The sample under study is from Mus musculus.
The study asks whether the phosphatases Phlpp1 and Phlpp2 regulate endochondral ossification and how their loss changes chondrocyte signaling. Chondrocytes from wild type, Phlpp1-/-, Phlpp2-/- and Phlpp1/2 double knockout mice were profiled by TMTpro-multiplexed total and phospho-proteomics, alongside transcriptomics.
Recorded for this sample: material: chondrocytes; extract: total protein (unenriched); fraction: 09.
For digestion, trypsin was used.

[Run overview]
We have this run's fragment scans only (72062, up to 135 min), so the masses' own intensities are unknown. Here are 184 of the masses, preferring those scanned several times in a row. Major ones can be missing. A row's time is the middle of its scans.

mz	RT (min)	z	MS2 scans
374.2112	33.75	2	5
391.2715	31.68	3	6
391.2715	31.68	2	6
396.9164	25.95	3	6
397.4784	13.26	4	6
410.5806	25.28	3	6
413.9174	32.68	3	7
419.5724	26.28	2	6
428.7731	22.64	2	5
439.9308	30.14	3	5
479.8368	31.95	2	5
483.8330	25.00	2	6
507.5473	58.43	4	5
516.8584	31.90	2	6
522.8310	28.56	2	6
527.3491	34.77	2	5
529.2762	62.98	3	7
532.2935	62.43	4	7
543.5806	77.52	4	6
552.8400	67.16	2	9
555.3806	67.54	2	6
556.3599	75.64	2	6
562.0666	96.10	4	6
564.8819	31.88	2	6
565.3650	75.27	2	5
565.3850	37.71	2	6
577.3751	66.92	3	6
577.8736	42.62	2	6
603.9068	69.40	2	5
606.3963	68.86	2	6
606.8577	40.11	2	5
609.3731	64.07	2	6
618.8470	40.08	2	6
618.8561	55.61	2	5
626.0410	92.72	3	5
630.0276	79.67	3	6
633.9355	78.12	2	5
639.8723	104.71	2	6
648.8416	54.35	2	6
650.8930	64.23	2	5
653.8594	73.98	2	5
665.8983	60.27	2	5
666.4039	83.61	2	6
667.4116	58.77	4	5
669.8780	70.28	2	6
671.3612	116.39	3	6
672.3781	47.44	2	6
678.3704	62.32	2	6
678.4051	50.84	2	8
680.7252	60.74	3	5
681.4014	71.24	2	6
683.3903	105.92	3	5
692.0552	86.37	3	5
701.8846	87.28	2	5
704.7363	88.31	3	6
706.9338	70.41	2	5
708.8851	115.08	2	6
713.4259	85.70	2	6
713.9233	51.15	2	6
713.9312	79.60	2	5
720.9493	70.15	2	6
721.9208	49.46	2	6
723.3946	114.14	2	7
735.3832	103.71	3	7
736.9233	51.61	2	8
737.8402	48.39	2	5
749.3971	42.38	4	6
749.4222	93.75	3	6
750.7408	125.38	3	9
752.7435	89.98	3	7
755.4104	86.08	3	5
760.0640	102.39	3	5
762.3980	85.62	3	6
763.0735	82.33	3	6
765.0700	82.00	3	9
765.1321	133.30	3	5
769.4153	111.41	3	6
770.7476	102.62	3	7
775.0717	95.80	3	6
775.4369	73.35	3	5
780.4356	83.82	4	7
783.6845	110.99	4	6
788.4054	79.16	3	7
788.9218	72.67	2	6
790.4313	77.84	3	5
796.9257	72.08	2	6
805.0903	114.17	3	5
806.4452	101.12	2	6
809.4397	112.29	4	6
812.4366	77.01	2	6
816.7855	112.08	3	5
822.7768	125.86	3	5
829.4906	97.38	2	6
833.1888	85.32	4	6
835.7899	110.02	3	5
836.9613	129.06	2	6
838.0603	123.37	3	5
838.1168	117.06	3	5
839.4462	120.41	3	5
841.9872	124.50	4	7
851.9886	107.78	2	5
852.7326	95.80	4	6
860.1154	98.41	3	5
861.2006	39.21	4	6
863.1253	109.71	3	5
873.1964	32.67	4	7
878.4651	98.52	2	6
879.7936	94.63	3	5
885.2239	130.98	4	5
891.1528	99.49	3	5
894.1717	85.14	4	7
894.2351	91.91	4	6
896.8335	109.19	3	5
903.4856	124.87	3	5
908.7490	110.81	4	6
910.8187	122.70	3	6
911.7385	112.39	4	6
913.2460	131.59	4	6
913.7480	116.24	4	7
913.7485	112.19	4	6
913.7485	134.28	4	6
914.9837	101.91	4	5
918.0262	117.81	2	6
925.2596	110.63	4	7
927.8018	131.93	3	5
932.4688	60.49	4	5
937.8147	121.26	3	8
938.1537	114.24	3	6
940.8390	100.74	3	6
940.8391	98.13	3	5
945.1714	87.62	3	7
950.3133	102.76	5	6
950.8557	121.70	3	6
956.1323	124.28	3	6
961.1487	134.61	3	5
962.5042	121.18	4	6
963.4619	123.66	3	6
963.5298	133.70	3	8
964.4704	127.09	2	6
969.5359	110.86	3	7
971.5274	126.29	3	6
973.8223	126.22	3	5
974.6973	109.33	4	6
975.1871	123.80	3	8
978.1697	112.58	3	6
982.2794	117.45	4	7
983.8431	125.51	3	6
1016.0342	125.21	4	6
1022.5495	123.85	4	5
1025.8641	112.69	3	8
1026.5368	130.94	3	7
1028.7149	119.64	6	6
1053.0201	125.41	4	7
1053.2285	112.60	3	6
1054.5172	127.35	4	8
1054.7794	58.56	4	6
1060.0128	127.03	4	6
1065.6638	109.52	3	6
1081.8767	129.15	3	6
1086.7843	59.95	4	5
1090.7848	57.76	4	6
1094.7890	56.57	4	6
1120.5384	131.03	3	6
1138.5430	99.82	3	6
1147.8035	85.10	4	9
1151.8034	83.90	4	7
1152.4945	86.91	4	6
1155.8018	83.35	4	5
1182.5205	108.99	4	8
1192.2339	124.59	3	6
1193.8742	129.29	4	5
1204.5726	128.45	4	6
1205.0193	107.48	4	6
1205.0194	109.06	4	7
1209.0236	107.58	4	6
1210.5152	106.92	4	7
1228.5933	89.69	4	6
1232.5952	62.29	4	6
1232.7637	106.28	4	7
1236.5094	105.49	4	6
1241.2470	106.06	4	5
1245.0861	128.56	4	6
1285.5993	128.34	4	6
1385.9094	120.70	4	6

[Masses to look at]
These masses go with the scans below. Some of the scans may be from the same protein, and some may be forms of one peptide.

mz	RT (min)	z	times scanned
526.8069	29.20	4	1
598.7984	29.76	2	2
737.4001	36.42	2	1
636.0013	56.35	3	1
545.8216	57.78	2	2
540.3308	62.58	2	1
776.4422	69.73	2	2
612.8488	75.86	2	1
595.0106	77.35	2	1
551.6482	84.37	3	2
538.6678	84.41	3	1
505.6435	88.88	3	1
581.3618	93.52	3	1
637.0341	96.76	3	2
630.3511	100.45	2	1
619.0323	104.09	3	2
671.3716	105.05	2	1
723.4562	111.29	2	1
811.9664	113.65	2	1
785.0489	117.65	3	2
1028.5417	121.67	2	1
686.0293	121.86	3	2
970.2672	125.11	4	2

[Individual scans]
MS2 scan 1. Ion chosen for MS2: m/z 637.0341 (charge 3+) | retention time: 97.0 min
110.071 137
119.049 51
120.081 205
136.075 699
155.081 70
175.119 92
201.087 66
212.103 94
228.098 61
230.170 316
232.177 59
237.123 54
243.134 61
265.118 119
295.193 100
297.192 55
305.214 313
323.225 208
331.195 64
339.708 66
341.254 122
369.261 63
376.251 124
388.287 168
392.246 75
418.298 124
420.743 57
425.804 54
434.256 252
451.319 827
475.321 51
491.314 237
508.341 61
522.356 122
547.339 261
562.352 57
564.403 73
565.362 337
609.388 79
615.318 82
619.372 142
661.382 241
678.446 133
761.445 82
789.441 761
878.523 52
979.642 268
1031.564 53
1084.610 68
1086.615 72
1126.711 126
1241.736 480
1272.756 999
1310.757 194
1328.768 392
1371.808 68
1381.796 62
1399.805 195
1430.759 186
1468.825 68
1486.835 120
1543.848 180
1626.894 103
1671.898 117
Leading candidate: [TMTpro]-ELNQIEAELNK[TMTpro] (confidence 99%)
From: Nucleoporin NUP188 (Nup188, Q6ZQH8)
Matched peaks:
mz,ion
305.214,intact tag
434.256,b(1)
451.319,y(1)
547.339,b(2)
565.362,y(2)
661.382,b(3)
678.446,y(3)
761.445,a(4)
789.441,b(4)
878.523,y(5)
1031.564,b(6)

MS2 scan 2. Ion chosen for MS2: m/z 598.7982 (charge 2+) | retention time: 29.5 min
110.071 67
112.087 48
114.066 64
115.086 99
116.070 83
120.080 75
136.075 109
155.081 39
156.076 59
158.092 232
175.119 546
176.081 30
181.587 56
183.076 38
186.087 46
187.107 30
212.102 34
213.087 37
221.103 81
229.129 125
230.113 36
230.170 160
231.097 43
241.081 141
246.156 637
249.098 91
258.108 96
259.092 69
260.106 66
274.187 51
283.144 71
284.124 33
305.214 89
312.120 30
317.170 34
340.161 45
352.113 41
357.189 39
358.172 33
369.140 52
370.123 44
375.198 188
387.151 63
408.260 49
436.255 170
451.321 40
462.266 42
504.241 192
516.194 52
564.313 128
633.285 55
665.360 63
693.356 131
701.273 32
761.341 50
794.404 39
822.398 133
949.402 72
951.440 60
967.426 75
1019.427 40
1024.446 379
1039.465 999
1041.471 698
Leading candidate: [TMTpro]-MQEEEAR (confidence 99%)
From: Protein scribble homolog (Scrib, Q80U72)
Matched peaks:
mz,ion
112.087,immonium R-NH3
158.092,y(1)-NH3
175.119,y(1)
229.129,y(2)-NH3
246.156,y(2)
305.214,intact tag
357.189,y(3)-H2O
358.172,y(3)-NH3
369.140,int QEE-H2O
375.198,y(3)
387.151,int QEE
408.260,a(1)
436.255,b(1)
504.241,y(4)
516.194,int QEEE
564.313,b(2)
633.285,y(5)
665.360,a(3)
693.356,b(3)
761.341,y(6)
794.404,a(4)
822.398,b(4)
951.440,b(5)

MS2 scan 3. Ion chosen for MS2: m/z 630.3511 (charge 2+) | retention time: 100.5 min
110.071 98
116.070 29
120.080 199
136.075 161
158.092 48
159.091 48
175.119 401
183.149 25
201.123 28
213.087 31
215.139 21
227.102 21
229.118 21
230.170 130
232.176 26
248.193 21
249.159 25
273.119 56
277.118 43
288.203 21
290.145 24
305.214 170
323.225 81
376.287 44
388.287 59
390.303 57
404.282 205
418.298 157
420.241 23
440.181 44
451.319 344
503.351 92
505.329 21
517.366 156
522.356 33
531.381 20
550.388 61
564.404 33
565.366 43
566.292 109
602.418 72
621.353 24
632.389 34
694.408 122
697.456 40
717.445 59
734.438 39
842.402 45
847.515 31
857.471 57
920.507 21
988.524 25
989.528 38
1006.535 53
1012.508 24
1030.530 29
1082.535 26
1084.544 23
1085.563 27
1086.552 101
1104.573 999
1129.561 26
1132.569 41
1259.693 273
Leading candidate: [TMTpro]-IFEYIDR (confidence 95%)
From: 5'-3' exoribonuclease 2 (Xrn2, Q9DBR1) (or a close relative)
Matched peaks:
mz,ion
120.080,immonium F
136.075,immonium Y
158.092,y(1)-NH3
175.119,y(1)
273.119,y(2)-NH3
290.145,y(2)
305.214,intact tag
390.303,a(1)
418.298,b(1)
440.181,int FEY
565.366,b(2)
566.292,y(4)
694.408,b(3)
842.402,y(6)
857.471,b(4)
1259.693,p
Apparently also in the isolation window: [TMTpro]-VVVDSDSLAFVK[TMTpro] (3+), giving y(1) 451.319, b(2) 503.351, y(2) 550.388, b(3) 602.418, y(3) 697.456, b(4) 717.445, b(7) 1006.535

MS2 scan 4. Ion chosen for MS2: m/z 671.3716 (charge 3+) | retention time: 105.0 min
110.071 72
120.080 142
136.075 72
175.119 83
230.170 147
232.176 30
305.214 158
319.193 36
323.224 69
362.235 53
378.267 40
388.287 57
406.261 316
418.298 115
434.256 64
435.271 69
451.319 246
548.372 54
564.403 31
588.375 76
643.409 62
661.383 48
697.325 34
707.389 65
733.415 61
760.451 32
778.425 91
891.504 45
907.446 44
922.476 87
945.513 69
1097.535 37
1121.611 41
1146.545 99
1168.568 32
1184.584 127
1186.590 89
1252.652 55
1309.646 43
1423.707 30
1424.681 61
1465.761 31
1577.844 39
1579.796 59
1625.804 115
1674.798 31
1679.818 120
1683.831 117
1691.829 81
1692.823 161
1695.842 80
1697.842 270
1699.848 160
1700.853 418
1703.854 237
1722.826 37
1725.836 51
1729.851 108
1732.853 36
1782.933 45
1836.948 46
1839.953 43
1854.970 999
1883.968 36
Leading candidate: [TMTpro]-ELNVMFIETSAK[TMTpro] with a sodium ion in place of a proton (+21.982 Da) (unlocalised) (confidence 65%); something unlisted (confidence 35%)
From: Ras-related protein Rab-6A (Rab6a, P35279), if the peptide is right
Matched peaks:
mz,ion
120.080,immonium F
305.214,intact tag
406.261,a(1)
434.256,b(1)
451.319,y(1)
661.383,b(3)
760.451,b(4)
1121.611,y(7)
1252.652,y(8)
1465.761,y(10)

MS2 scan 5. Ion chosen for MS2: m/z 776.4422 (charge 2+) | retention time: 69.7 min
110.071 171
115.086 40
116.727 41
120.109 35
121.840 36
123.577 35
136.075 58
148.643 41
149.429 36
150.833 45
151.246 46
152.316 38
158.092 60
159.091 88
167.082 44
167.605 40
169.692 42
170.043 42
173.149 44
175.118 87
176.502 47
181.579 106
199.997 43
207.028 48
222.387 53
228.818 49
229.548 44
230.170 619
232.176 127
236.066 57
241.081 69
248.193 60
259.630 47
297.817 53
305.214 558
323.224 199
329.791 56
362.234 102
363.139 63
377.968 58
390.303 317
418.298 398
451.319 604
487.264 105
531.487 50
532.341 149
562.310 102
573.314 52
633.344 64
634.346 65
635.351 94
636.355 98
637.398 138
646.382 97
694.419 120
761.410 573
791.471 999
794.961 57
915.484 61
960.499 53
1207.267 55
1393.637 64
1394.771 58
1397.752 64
Leading candidate: [TMTpro]-LNNDPGWK[TMTpro] (confidence 99%)
From: 5'-3' exoribonuclease 2 (Xrn2, Q9DBR1)
Matched peaks:
mz,ion
159.091,immonium W
305.214,intact tag
390.303,a(1)
418.298,b(1)
451.319,y(1)
532.341,b(2)
637.398,y(2)
646.382,b(3)
694.419,y(3)
761.410,b(4)
791.471,y(4)
915.484,b(6)

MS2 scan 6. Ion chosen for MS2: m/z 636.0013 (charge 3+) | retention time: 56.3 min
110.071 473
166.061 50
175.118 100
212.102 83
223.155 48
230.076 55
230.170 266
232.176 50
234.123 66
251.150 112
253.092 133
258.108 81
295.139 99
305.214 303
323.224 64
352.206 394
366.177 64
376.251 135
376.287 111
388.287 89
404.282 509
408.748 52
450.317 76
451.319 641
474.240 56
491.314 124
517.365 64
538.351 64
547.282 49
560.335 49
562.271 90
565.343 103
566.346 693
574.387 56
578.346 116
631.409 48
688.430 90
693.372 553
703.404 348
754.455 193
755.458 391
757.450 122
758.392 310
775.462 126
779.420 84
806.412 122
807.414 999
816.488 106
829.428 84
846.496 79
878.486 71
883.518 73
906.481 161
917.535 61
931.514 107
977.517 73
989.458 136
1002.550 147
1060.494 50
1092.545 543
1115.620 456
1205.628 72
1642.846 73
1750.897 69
Leading candidate: [TMTpro]-VLGGGSAAC[Carbamidomethyl]APVSHYR (confidence 99%)
From: Phosphorylated adapter RNA export protein (Phax, Q9JJT9)
Matched peaks:
mz,ion
110.071,immonium H
175.118,y(1)
305.214,intact tag
376.287,a(1)
404.282,b(1)
517.365,b(2)
562.271,y(4)
574.387,b(3)
631.409,b(4)
688.430,b(5)
757.450,b(6)-H2O
758.392,y(6)
775.462,b(6)
829.428,y(7)
846.496,b(7)
917.535,b(8)
989.458,y(8)
1060.494,y(9)
Apparently also in the isolation window: [TMTpro]-VSSDNVADLHDK[TMTpro] (3+), giving y(1) 451.319, b(2) 491.314, y(2) 566.346, b(3) 578.346, b(4) 693.372, y(3) 703.404, b(5) 807.414, y(4) 816.488, b(6) 906.481, y(5) 931.514, b(7) 977.517, y(6) 1002.550, b(8) 1092.545, b(9) 1205.628

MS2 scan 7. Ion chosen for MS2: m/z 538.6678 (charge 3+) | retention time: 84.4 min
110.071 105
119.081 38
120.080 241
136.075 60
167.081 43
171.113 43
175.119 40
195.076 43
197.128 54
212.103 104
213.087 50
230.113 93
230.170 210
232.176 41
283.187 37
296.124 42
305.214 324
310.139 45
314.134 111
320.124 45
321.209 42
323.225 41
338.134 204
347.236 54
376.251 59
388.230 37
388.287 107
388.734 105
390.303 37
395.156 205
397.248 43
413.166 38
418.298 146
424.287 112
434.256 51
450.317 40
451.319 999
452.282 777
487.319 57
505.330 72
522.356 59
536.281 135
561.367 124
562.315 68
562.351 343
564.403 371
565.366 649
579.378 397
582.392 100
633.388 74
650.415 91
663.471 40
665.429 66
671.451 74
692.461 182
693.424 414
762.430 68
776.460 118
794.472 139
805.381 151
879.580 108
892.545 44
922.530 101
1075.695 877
Leading candidate: [TMTpro]-FLQTQLQK[TMTpro] (confidence 99%)
From: Kelch-like ECH-associated protein 1 (Keap1, Q9Z2X8)
Matched peaks:
mz,ion
120.080,immonium F
212.103,int QT-H2O
230.113,int QT
305.214,intact tag
424.287,a(1)
451.319,y(1)
452.282,b(1)
561.367,y(2)-H2O
562.351,y(2)-NH3
565.366,b(2)
579.378,y(2)
665.429,a(3)
692.461,y(3)
693.424,b(3)
776.460,b(4)-H2O
794.472,b(4)
922.530,b(5)

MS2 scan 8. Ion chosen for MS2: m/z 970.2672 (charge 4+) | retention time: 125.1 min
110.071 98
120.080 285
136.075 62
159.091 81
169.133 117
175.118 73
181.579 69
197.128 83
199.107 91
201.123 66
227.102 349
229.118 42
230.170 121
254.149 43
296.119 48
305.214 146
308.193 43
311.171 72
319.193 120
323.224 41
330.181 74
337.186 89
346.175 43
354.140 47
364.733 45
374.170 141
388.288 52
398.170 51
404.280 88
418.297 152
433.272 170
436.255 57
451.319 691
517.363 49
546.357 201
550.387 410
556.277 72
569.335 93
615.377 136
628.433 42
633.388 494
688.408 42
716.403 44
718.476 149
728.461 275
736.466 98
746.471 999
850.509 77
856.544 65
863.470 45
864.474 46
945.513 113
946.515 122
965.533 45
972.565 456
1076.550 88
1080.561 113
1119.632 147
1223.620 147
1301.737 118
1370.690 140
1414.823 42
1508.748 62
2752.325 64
Leading candidate: [TMTpro]-QLSLPEFISLPVGTVENQQGQDIDDNWVK[TMTpro] (confidence 90%)
From: 45 kDa calcium-binding protein (Sdf4, Q61112)
Matched peaks:
mz,ion
120.080,immonium F
159.091,immonium W
169.133,int PV-CO
197.128,int PV
199.107,int PE-CO
201.123,int LS
227.102,int PE
229.118,int VE
254.149,int PVG
305.214,intact tag
374.170,int PEF
433.272,b(1)
451.319,y(1)
546.357,b(2)
550.387,y(2)
615.377,b(3)-H2O
633.388,b(3)
718.476,a(4)
728.461,b(4)-H2O
736.466,y(3)
746.471,b(4)
850.509,y(4)
965.533,y(5)
972.565,b(6)
1080.561,y(6)
1119.632,b(7)
1223.620,y(19)^2
1301.737,b(9)-H2O
1414.823,b(10)-H2O

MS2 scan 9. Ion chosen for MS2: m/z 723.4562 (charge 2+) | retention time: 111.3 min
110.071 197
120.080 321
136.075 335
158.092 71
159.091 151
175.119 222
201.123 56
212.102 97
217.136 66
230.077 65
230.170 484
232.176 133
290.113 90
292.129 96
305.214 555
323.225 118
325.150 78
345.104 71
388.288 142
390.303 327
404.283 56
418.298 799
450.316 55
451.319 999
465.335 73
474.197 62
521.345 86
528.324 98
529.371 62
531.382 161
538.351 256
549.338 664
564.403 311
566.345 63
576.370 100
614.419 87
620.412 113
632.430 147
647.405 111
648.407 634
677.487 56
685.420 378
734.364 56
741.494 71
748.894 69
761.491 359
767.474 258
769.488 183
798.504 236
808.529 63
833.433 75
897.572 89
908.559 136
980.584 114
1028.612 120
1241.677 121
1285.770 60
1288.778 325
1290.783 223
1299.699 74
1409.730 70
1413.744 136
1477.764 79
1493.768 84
Leading candidate: [TMTpro]-LMVIFSK[TMTpro] (confidence 99%)
From: 45 kDa calcium-binding protein (Sdf4, Q61112)
Matched peaks:
mz,ion
120.080,immonium F
305.214,intact tag
390.303,a(1)
418.298,b(1)
451.319,y(1)
521.345,a(2)
538.351,y(2)
549.338,b(2)
620.412,a(3)
648.407,b(3)
685.420,y(3)
761.491,b(4)
798.504,y(4)
897.572,y(5)
908.559,b(5)
1028.612,y(6)

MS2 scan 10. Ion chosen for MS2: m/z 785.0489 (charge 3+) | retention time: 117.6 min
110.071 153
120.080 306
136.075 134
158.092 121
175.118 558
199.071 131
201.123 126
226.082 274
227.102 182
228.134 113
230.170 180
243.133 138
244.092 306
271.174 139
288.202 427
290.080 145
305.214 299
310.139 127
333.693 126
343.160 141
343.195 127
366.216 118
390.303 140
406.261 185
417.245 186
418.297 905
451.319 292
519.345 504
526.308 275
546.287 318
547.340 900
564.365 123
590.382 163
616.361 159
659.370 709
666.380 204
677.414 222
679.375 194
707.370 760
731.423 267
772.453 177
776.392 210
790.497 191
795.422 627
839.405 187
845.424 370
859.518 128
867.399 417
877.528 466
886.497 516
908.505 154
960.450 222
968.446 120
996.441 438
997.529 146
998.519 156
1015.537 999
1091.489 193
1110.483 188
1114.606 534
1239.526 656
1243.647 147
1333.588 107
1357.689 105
Leading candidate: [TMTpro]-LEC[Carbamidomethyl]C[Carbamidomethyl]ENEVENIIEEIR (confidence 99%)
From: NEDD8 ultimate buster 1 (Nub1, P54729)
Matched peaks:
mz,ion
158.092,y(1)-NH3
175.118,y(1)
226.082,int EN-H2O
228.134,int NI
243.133,int IE
244.092,int EN
271.174,y(2)-NH3
288.202,y(2)
290.080,int EC[Carbamidomethyl]
305.214,intact tag
343.160,int NEV
390.303,a(1)
417.245,y(3)
418.297,b(1)
519.345,a(2)
546.287,y(4)
547.340,b(2)
659.370,y(5)
679.375,a(3)
707.370,b(3)
772.453,y(6)
839.405,a(4)
867.399,b(4)
886.497,y(7)
968.446,a(5)
996.441,b(5)
997.529,y(8)-H2O
998.519,y(8)-NH3
1015.537,y(8)
1110.483,b(6)
1114.606,y(9)
1239.526,b(7)
1243.647,y(10)
1357.689,y(11)

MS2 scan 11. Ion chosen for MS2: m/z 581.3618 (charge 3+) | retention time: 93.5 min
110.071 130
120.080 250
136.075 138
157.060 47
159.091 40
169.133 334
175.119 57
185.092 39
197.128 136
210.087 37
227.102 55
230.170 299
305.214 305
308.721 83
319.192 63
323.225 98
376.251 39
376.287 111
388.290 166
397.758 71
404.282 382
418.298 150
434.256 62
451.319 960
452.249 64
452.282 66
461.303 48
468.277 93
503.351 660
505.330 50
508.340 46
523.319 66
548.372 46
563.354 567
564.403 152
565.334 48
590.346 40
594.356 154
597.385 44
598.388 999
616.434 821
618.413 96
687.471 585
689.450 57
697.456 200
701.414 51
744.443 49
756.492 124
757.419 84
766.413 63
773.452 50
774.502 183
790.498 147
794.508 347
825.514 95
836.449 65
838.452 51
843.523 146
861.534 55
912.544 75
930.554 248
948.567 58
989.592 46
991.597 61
Leading candidate: [TMTpro]-VVLASSSPVFK[TMTpro] (confidence 99%)
From: Kelch-like ECH-associated protein 1 (Keap1, Q9Z2X8)
Matched peaks:
mz,ion
120.080,immonium F
169.133,int PV-CO
185.092,int SP
197.128,int PV
305.214,intact tag
376.287,a(1)
397.758,y(4)^2
404.282,b(1)
451.319,y(1)
503.351,b(2)
598.388,y(2)
616.434,b(3)
687.471,b(4)
697.456,y(3)
756.492,b(5)-H2O
774.502,b(5)
794.508,y(4)
843.523,b(6)-H2O
861.534,b(6)
930.554,b(7)-H2O
948.567,b(7)

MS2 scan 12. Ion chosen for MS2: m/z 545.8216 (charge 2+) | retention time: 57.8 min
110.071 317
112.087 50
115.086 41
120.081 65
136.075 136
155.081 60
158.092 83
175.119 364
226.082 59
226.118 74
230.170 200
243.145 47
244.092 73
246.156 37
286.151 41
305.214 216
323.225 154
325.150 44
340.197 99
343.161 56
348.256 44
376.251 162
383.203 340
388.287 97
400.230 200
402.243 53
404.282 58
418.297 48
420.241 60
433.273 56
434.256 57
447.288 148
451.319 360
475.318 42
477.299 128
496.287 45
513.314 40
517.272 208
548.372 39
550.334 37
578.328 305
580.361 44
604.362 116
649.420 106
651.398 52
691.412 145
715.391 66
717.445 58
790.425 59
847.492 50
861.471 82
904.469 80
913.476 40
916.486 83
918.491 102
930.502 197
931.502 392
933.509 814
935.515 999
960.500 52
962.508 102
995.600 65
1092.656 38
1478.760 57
Leading candidate: [TMTpro]-AAMLPGAR (confidence 99%)
From: 5'-3' exoribonuclease 2 (Xrn2, Q9DBR1)
Matched peaks:
mz,ion
112.087,immonium R-NH3
158.092,y(1)-NH3
175.119,y(1)
226.118,int PGA
246.156,y(2)
286.151,y(3)-NH3
305.214,intact tag
348.256,a(1)
376.251,b(1)
383.203,y(4)-NH3
400.230,y(4)
447.288,b(2)
496.287,y(5)-NH3
513.314,y(5)
550.334,a(3)
578.328,b(3)
691.412,b(4)
715.391,y(7)

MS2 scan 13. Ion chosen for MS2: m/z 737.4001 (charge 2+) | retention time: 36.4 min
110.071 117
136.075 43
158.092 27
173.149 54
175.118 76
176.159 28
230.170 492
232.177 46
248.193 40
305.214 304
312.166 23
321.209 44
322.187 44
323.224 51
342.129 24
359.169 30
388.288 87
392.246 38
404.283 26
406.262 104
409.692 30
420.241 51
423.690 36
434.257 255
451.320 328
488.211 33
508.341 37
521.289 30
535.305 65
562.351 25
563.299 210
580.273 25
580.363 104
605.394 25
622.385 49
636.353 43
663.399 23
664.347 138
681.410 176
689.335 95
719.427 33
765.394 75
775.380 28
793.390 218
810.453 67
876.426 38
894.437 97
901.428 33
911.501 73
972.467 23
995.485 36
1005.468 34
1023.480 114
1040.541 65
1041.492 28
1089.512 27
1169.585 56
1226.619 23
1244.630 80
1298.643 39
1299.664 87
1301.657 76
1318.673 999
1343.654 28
Leading candidate: [TMTpro]-EETETEK[TMTpro] (confidence 99%)
From: Proteasome activator complex subunit 4 (Psme4, Q5SSW2)
Matched peaks:
mz,ion
305.214,intact tag
406.262,a(1)
434.257,b(1)
451.320,y(1)
535.305,a(2)
562.351,y(2)-H2O
563.299,b(2)
580.363,y(2)
636.353,a(3)
663.399,y(3)-H2O
664.347,b(3)
681.410,y(3)
765.394,a(4)
775.380,b(4)-H2O
793.390,b(4)
810.453,y(4)
876.426,b(5)-H2O
894.437,b(5)
911.501,y(5)
995.485,a(6)
1005.468,b(6)-H2O
1023.480,b(6)
1040.541,y(6)

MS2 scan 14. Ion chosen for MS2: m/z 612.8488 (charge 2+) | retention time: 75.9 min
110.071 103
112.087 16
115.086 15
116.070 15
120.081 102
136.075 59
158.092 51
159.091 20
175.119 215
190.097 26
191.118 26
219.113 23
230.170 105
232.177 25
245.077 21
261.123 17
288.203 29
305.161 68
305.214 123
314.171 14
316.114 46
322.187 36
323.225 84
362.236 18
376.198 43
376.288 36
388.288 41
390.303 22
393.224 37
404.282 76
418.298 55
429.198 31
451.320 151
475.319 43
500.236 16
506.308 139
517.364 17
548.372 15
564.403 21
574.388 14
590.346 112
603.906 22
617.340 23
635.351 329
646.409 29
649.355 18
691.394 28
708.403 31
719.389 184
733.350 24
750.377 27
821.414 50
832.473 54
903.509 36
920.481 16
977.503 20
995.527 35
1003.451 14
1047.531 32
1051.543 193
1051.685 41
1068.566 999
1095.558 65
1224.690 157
Leading candidate: [TMTpro]-VADEIAFR (confidence 99%)
From: Phosphorylated adapter RNA export protein (Phax, Q9JJT9)
Matched peaks:
mz,ion
112.087,immonium R-NH3
120.081,immonium F
158.092,y(1)-NH3
175.119,y(1)
305.161,y(2)-NH3
305.214,intact tag
314.171,int EIA
316.114,int ADE
322.187,y(2)
376.198,y(3)-NH3
376.288,a(1)
393.224,y(3)
404.282,b(1)
429.198,int ADEI
475.319,b(2)
506.308,y(4)
590.346,b(3)
617.340,y(5)-H2O
635.351,y(5)
691.394,a(4)
719.389,b(4)
733.350,y(6)-NH3
750.377,y(6)
821.414,y(7)
832.473,b(5)
903.509,b(6)
1224.690,p

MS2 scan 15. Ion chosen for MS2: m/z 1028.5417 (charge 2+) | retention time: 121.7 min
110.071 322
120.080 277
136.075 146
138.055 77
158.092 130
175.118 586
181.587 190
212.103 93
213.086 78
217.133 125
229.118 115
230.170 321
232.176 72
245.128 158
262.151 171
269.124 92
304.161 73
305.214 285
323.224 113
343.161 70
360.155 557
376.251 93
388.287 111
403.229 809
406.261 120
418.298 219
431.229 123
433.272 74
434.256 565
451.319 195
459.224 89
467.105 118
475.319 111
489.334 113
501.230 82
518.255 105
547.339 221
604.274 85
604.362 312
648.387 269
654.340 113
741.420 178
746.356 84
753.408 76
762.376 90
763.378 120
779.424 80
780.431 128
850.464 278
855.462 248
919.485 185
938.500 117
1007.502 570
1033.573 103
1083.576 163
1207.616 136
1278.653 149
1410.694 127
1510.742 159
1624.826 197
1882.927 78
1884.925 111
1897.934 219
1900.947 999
Leading candidate: [TMTpro]-ELTMASLPFPFDVER (confidence 99%)
From: 5'-3' exoribonuclease 2 (Xrn2, Q9DBR1)
Matched peaks:
mz,ion
120.080,immonium F
158.092,y(1)-NH3
175.118,y(1)
304.161,y(2)
305.214,intact tag
360.155,int PFD
403.229,y(3)
406.261,a(1)
434.256,b(1)
459.224,int PFDV
501.230,y(4)-NH3
518.255,y(4)
547.339,b(2)
604.274,int PFPFD
648.387,b(3)
762.376,y(6)
779.424,b(4)
850.464,b(5)
919.485,b(6)-H2O

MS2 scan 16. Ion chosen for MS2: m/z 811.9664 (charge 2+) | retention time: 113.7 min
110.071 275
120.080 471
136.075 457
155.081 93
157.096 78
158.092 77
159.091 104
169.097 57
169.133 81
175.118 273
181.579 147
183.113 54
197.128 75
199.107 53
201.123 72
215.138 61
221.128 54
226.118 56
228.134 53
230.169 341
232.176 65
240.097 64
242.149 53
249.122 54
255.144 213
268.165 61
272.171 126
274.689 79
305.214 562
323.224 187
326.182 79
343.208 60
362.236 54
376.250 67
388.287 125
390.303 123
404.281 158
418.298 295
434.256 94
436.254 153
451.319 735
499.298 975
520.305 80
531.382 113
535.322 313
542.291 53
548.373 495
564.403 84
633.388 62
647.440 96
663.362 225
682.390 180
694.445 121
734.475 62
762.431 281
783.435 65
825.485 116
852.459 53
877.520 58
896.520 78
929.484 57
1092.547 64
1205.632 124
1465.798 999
Leading candidate: [TMTpro]-LLYMAIDGVAPR (confidence 99%)
From: 5'-3' exoribonuclease 2 (Xrn2, Q9DBR1)
Matched peaks:
mz,ion
136.075,immonium Y
158.092,y(1)-NH3
175.118,y(1)
228.134,int GVA
255.144,y(2)-NH3
268.165,int VAP
272.171,y(2)
305.214,intact tag
326.182,y(3)-NH3
343.208,y(3)
390.303,a(1)
418.298,b(1)
499.298,y(5)
531.382,b(2)
694.445,b(3)
825.485,b(4)
896.520,b(5)
929.484,y(9)
1092.547,y(10)
1205.632,y(11)
Apparently also in the isolation window: [TMTpro]-ETQVILLDTPGIISPVK[TMTpro] (3+), giving y(1) 451.319, y(3) 647.440, b(3) 663.362, y(4) 734.475, b(4) 762.431

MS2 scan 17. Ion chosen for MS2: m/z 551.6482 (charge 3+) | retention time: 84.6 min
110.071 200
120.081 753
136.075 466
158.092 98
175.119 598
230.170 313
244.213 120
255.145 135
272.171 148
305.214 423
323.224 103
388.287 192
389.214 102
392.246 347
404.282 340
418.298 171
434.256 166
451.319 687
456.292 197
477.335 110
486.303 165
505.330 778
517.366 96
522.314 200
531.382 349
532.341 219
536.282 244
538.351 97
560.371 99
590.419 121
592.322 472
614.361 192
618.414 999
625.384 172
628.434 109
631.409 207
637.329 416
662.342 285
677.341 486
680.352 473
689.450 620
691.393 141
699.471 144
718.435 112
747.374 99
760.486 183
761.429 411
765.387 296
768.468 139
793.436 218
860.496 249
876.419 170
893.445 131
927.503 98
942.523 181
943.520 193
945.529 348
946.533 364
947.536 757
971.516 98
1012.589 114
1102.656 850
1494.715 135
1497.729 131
Leading candidate: [TMTpro]-SLLAAQQTFVDR (confidence 99%)
From: Phosphatidylinositol 3-kinase catalytic subunit type 3 (Pik3c3, Q6PF93)
Matched peaks:
mz,ion
120.081,immonium F
158.092,y(1)-NH3
175.119,y(1)
305.214,intact tag
389.214,y(3)
392.246,b(1)
477.335,a(2)
505.330,b(2)
536.282,y(4)
590.419,a(3)
618.414,b(3)
637.329,y(5)
689.450,b(4)
747.374,y(6)-H2O
760.486,b(5)
765.387,y(6)
876.419,y(7)-NH3
893.445,y(7)

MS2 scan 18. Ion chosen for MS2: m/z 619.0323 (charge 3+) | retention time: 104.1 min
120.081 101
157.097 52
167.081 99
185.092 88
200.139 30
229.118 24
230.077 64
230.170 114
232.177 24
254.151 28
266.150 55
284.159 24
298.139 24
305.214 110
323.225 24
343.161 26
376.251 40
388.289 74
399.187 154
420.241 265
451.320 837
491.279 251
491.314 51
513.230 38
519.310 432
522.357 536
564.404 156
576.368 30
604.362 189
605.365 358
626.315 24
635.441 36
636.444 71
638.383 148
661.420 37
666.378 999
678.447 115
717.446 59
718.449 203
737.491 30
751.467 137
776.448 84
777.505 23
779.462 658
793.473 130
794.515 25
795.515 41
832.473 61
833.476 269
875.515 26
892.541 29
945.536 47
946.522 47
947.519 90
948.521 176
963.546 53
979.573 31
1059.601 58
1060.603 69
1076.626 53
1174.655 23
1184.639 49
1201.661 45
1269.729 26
Leading candidate: [TMTpro]-DVFLPSVDNLK[TMTpro] (confidence 99%)
From: VIP36-like protein (Lman2l, P59481)
Matched peaks:
mz,ion
120.081,immonium F
157.097,int PS-CO
167.081,int PS-H2O
185.092,int PS
230.077,int DN
266.150,int PSV-H2O
284.159,int PSV
305.214,intact tag
343.161,int DNL
399.187,int PSVD
420.241,b(1)
451.320,y(1)
491.314,a(2)
513.230,int PSVDN
519.310,b(2)
564.404,y(2)
626.315,int PSVDNL
638.383,a(3)
661.420,y(3)-NH3
666.378,b(3)
678.447,y(3)
751.467,a(4)
776.448,y(4)-NH3
779.462,b(4)
793.473,y(4)
875.515,y(5)-NH3
892.541,y(5)
945.536,b(6)-H2O
963.546,b(6)
979.573,y(6)
1059.601,y(7)-NH3
1060.603,y(7)-NH3 M+1
1076.626,y(7)

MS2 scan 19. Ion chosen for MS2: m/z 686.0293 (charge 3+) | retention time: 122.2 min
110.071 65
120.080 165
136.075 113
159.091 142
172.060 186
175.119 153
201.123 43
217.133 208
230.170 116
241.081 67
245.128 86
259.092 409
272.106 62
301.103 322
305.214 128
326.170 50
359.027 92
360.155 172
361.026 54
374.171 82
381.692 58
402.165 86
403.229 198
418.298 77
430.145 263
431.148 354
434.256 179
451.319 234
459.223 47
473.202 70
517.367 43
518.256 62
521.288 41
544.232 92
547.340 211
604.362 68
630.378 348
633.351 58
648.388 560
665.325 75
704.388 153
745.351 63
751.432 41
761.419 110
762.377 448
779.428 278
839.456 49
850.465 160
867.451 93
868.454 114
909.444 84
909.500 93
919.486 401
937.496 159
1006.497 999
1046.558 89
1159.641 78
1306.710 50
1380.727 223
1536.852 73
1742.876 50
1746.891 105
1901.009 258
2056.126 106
The same neutral mass as scan 15, in a different charge state and at about the same time. Recurring here: scan 15's b(2), b(3), b(4), b(5), y(1), y(3), y(4) and y(6).
Leading candidate: [TMTpro]-ELTMASLPFPFDVER (confidence 99%)
From: 5'-3' exoribonuclease 2 (Xrn2, Q9DBR1)
Matched peaks:
mz,ion
120.080,immonium F
175.119,y(1)
201.123,int SL
217.133,int PF-CO
245.128,int PF
305.214,intact tag
360.155,int PFD
381.692,y(6)^2
403.229,y(3)
434.256,b(1)
459.223,int PFDV
518.256,y(4)
547.340,b(2)
630.378,b(3)-H2O
648.388,b(3)
665.325,y(5)
745.351,y(6)-NH3
751.432,a(4)
761.419,b(4)-H2O
762.377,y(6)
779.428,b(4)
850.465,b(5)
909.444,y(7)
909.500,a(6)
919.486,b(6)-H2O
937.496,b(6)
1006.497,y(8)

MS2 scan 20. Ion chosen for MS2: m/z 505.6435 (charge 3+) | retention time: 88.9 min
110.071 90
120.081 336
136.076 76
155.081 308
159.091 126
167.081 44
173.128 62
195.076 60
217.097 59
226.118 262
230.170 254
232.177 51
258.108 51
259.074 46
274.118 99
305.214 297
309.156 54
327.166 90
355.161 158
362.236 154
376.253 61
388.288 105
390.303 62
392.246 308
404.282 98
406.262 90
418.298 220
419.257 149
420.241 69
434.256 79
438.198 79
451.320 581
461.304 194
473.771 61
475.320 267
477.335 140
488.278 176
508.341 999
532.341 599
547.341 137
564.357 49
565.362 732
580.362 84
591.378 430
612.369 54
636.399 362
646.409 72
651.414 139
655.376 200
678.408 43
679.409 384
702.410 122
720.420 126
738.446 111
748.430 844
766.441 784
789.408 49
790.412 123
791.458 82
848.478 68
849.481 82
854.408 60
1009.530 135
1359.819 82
Leading candidate: [TMTpro]-GLGFSIAGGK[TMTpro] (confidence 99%)
From: Protein scribble homolog (Scrib, Q80U72)
Matched peaks:
mz,ion
120.081,immonium F
305.214,intact tag
362.236,b(1)
451.320,y(1)
475.320,b(2)
508.341,y(2)
532.341,b(3)
565.362,y(3)
636.399,y(4)
651.414,a(4)
679.409,b(4)
738.446,a(5)
748.430,b(5)-H2O
766.441,b(5)

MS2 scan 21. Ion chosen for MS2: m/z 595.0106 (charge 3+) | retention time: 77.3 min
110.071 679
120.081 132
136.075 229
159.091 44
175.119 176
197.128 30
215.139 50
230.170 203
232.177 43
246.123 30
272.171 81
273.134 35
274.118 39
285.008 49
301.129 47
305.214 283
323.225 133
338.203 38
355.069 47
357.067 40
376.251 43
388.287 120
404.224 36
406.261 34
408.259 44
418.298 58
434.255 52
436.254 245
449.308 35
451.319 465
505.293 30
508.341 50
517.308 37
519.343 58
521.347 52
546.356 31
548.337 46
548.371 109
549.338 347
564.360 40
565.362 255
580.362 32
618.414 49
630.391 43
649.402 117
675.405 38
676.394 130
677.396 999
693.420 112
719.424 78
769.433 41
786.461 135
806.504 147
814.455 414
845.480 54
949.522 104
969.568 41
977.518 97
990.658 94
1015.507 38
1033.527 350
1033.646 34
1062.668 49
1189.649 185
Leading candidate: [TMTpro]-MLQHYLQNK[TMTpro] (confidence 99%)
From: Nucleoporin NUP188 (Nup188, Q6ZQH8)
Matched peaks:
mz,ion
110.071,immonium H
136.075,immonium Y
273.134,int HY-CO
301.129,int HY
305.214,intact tag
408.259,a(1)
436.254,b(1)
451.319,y(1)
521.347,a(2)
548.337,y(2)-NH3
549.338,b(2)
565.362,y(2)
649.402,a(3)
675.405,y(3)-H2O
676.394,y(3)-NH3
677.396,b(3)
693.420,y(3)
786.461,a(4)
806.504,y(4)
814.455,b(4)
949.522,a(5)
969.568,y(5)
977.518,b(5)

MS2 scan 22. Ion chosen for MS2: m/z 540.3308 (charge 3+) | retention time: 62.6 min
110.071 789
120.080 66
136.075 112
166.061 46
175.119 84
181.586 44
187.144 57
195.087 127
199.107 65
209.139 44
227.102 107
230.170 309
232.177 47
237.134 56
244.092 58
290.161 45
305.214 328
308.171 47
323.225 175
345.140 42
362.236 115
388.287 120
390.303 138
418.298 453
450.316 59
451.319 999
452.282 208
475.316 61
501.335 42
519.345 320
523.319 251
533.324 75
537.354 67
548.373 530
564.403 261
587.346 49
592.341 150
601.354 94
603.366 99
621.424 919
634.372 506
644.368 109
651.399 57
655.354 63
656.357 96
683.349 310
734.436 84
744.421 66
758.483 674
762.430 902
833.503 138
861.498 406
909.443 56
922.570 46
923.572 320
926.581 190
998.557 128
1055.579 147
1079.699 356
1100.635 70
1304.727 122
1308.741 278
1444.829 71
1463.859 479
Leading candidate: [TMTpro]-ITN[Deamidated]QVHGLK[TMTpro] (confidence 99%)
From: 26S proteasome non-ATPase regulatory subunit 7 (Psmd7, P26516)
Matched peaks:
mz,ion
110.071,immonium H
195.087,int HG
209.139,int VH-CO
237.134,int VH
244.092,int N[Deamidated]Q
305.214,intact tag
308.171,int HGL
345.140,int TN[Deamidated]Q
390.303,a(1)
418.298,b(1)
451.319,y(1)
501.335,b(2)-H2O
519.345,b(2)
564.403,y(2)
592.341,y(8)-H2O^2
621.424,y(3)
634.372,b(3)
734.436,a(4)
744.421,b(4)-H2O
758.483,y(4)
762.430,b(4)
833.503,a(5)
861.498,b(5)
998.557,b(6)
1055.579,b(7)
1100.635,y(7)

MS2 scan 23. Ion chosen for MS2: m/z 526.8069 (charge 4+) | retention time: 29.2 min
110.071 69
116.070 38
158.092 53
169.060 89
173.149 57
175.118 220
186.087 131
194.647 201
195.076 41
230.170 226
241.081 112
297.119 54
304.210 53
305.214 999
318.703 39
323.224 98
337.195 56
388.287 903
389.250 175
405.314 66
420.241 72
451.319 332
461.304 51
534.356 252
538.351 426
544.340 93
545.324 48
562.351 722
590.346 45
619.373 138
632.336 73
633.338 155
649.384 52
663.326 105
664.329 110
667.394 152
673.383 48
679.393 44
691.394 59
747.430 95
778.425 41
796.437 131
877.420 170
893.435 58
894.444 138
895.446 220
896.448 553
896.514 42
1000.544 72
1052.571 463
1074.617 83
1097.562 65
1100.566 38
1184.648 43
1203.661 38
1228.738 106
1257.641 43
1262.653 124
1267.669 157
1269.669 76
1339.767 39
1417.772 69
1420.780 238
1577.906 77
Leading candidate: K[TMTpro]EGQEK[TMTpro]EESK[TMTpro] (confidence 70%); [TMTpro]-KEGQEK[TMTpro]EESK[TMTpro] (confidence 25%)
Localization is not certain.
From: 26S proteasome non-ATPase regulatory subunit 7 (Psmd7, P26516)
Matched peaks, assuming the first:
mz,ion
305.214,intact tag
405.314,a(1)
451.319,y(1)
534.356,a(2)
538.351,y(2)
544.340,b(2)-H2O
545.324,b(2)-NH3
562.351,b(2)
619.373,b(3)
649.384,y(3)-H2O
667.394,y(3)
673.383,int EK[TMTpro]E-H2O
679.393,y(6)^2
691.394,int EK[TMTpro]E
747.430,b(4)
778.425,y(4)-H2O
796.437,y(4)
1228.738,y(5)
1339.767,y(6)-H2O
1420.780,b(7)-NH3

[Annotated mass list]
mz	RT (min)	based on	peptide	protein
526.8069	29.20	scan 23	K[TMTpro]EGQEK[TMTpro]EESK[TMTpro] (site uncertain)	Psmd7
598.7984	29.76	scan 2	[TMTpro]-MQEEEAR	Scrib
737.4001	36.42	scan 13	[TMTpro]-EETETEK[TMTpro]	Psme4
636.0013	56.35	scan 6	[TMTpro]-VLGGGSAAC[Carbamidomethyl]APVSHYR	Phax
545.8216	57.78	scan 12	[TMTpro]-AAMLPGAR	Xrn2
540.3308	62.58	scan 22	[TMTpro]-ITN[Deamidated]QVHGLK[TMTpro]	Psmd7
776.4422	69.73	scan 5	[TMTpro]-LNNDPGWK[TMTpro]	Xrn2
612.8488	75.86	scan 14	[TMTpro]-VADEIAFR	Phax
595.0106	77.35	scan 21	[TMTpro]-MLQHYLQNK[TMTpro]	Nup188
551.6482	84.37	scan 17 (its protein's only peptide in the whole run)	[TMTpro]-SLLAAQQTFVDR	Pik3c3 (rests on one peptide)
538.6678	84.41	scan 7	[TMTpro]-FLQTQLQK[TMTpro]	Keap1
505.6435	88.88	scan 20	[TMTpro]-GLGFSIAGGK[TMTpro]	Scrib
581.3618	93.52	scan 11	[TMTpro]-VVLASSSPVFK[TMTpro]	Keap1
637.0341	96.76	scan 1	[TMTpro]-ELNQIEAELNK[TMTpro]	Nup188
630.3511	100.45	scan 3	[TMTpro]-IFEYIDR	Xrn2 (or a close relative)
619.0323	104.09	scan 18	[TMTpro]-DVFLPSVDNLK[TMTpro]	Lman2l
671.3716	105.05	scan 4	[TMTpro]-ELNVMFIETSAK[TMTpro] + a sodium ion in place of a proton (+21.982 Da) (site open) (uncertain)	Rab6a, if the peptide is right
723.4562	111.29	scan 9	[TMTpro]-LMVIFSK[TMTpro]	Sdf4
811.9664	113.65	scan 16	[TMTpro]-LLYMAIDGVAPR	Xrn2
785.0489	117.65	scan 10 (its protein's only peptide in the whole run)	[TMTpro]-LEC[Carbamidomethyl]C[Carbamidomethyl]ENEVENIIEEIR	Nub1 (rests on one peptide)
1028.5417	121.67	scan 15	[TMTpro]-ELTMASLPFPFDVER	Xrn2
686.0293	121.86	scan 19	[TMTpro]-ELTMASLPFPFDVER	Xrn2
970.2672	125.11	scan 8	[TMTpro]-QLSLPEFISLPVGTVENQQGQDIDDNWVK[TMTpro]	Sdf4

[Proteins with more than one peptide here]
- Scans 1 and 21: 2 peptides of Nucleoporin NUP188 (Nup188, Q6ZQH8). These scans cover residues 28-38 and 1497-1505 of its 1759 residues.
- Scans 2 and 20: 2 peptides of Protein scribble homolog (Scrib, Q80U72). These scans cover residues 857-866 and 1399-1405 of its 1665 residues.
- Scans 3, 5, 12, 15, 16 and 19: 5 peptides of 5'-3' exoribonuclease 2 (Xrn2, Q9DBR1). These scans cover residues 81-87, 97-108, 182-189, 316-330 and 768-775 of its 951 residues. 1 of the peptides could also come from a close relative.
- Scans 6 and 14: 2 peptides of Phosphorylated adapter RNA export protein (Phax, Q9JJT9). These scans cover residues 34-49 and 221-228 of its 385 residues.
- Scans 7 and 11: 2 peptides of Kelch-like ECH-associated protein 1 (Keap1, Q9Z2X8). These scans cover residues 98-108 and 280-287 of its 624 residues.
- Scans 8 and 9: 2 peptides of 45 kDa calcium-binding protein (Sdf4, Q61112). These scans cover residues 102-108 and 251-279 of its 361 residues.
- Scans 22 and 23: 2 peptides of 26S proteasome non-ATPase regulatory subunit 7 (Psmd7, P26516). These scans cover residues 191-199 and 288-297 of its 321 residues.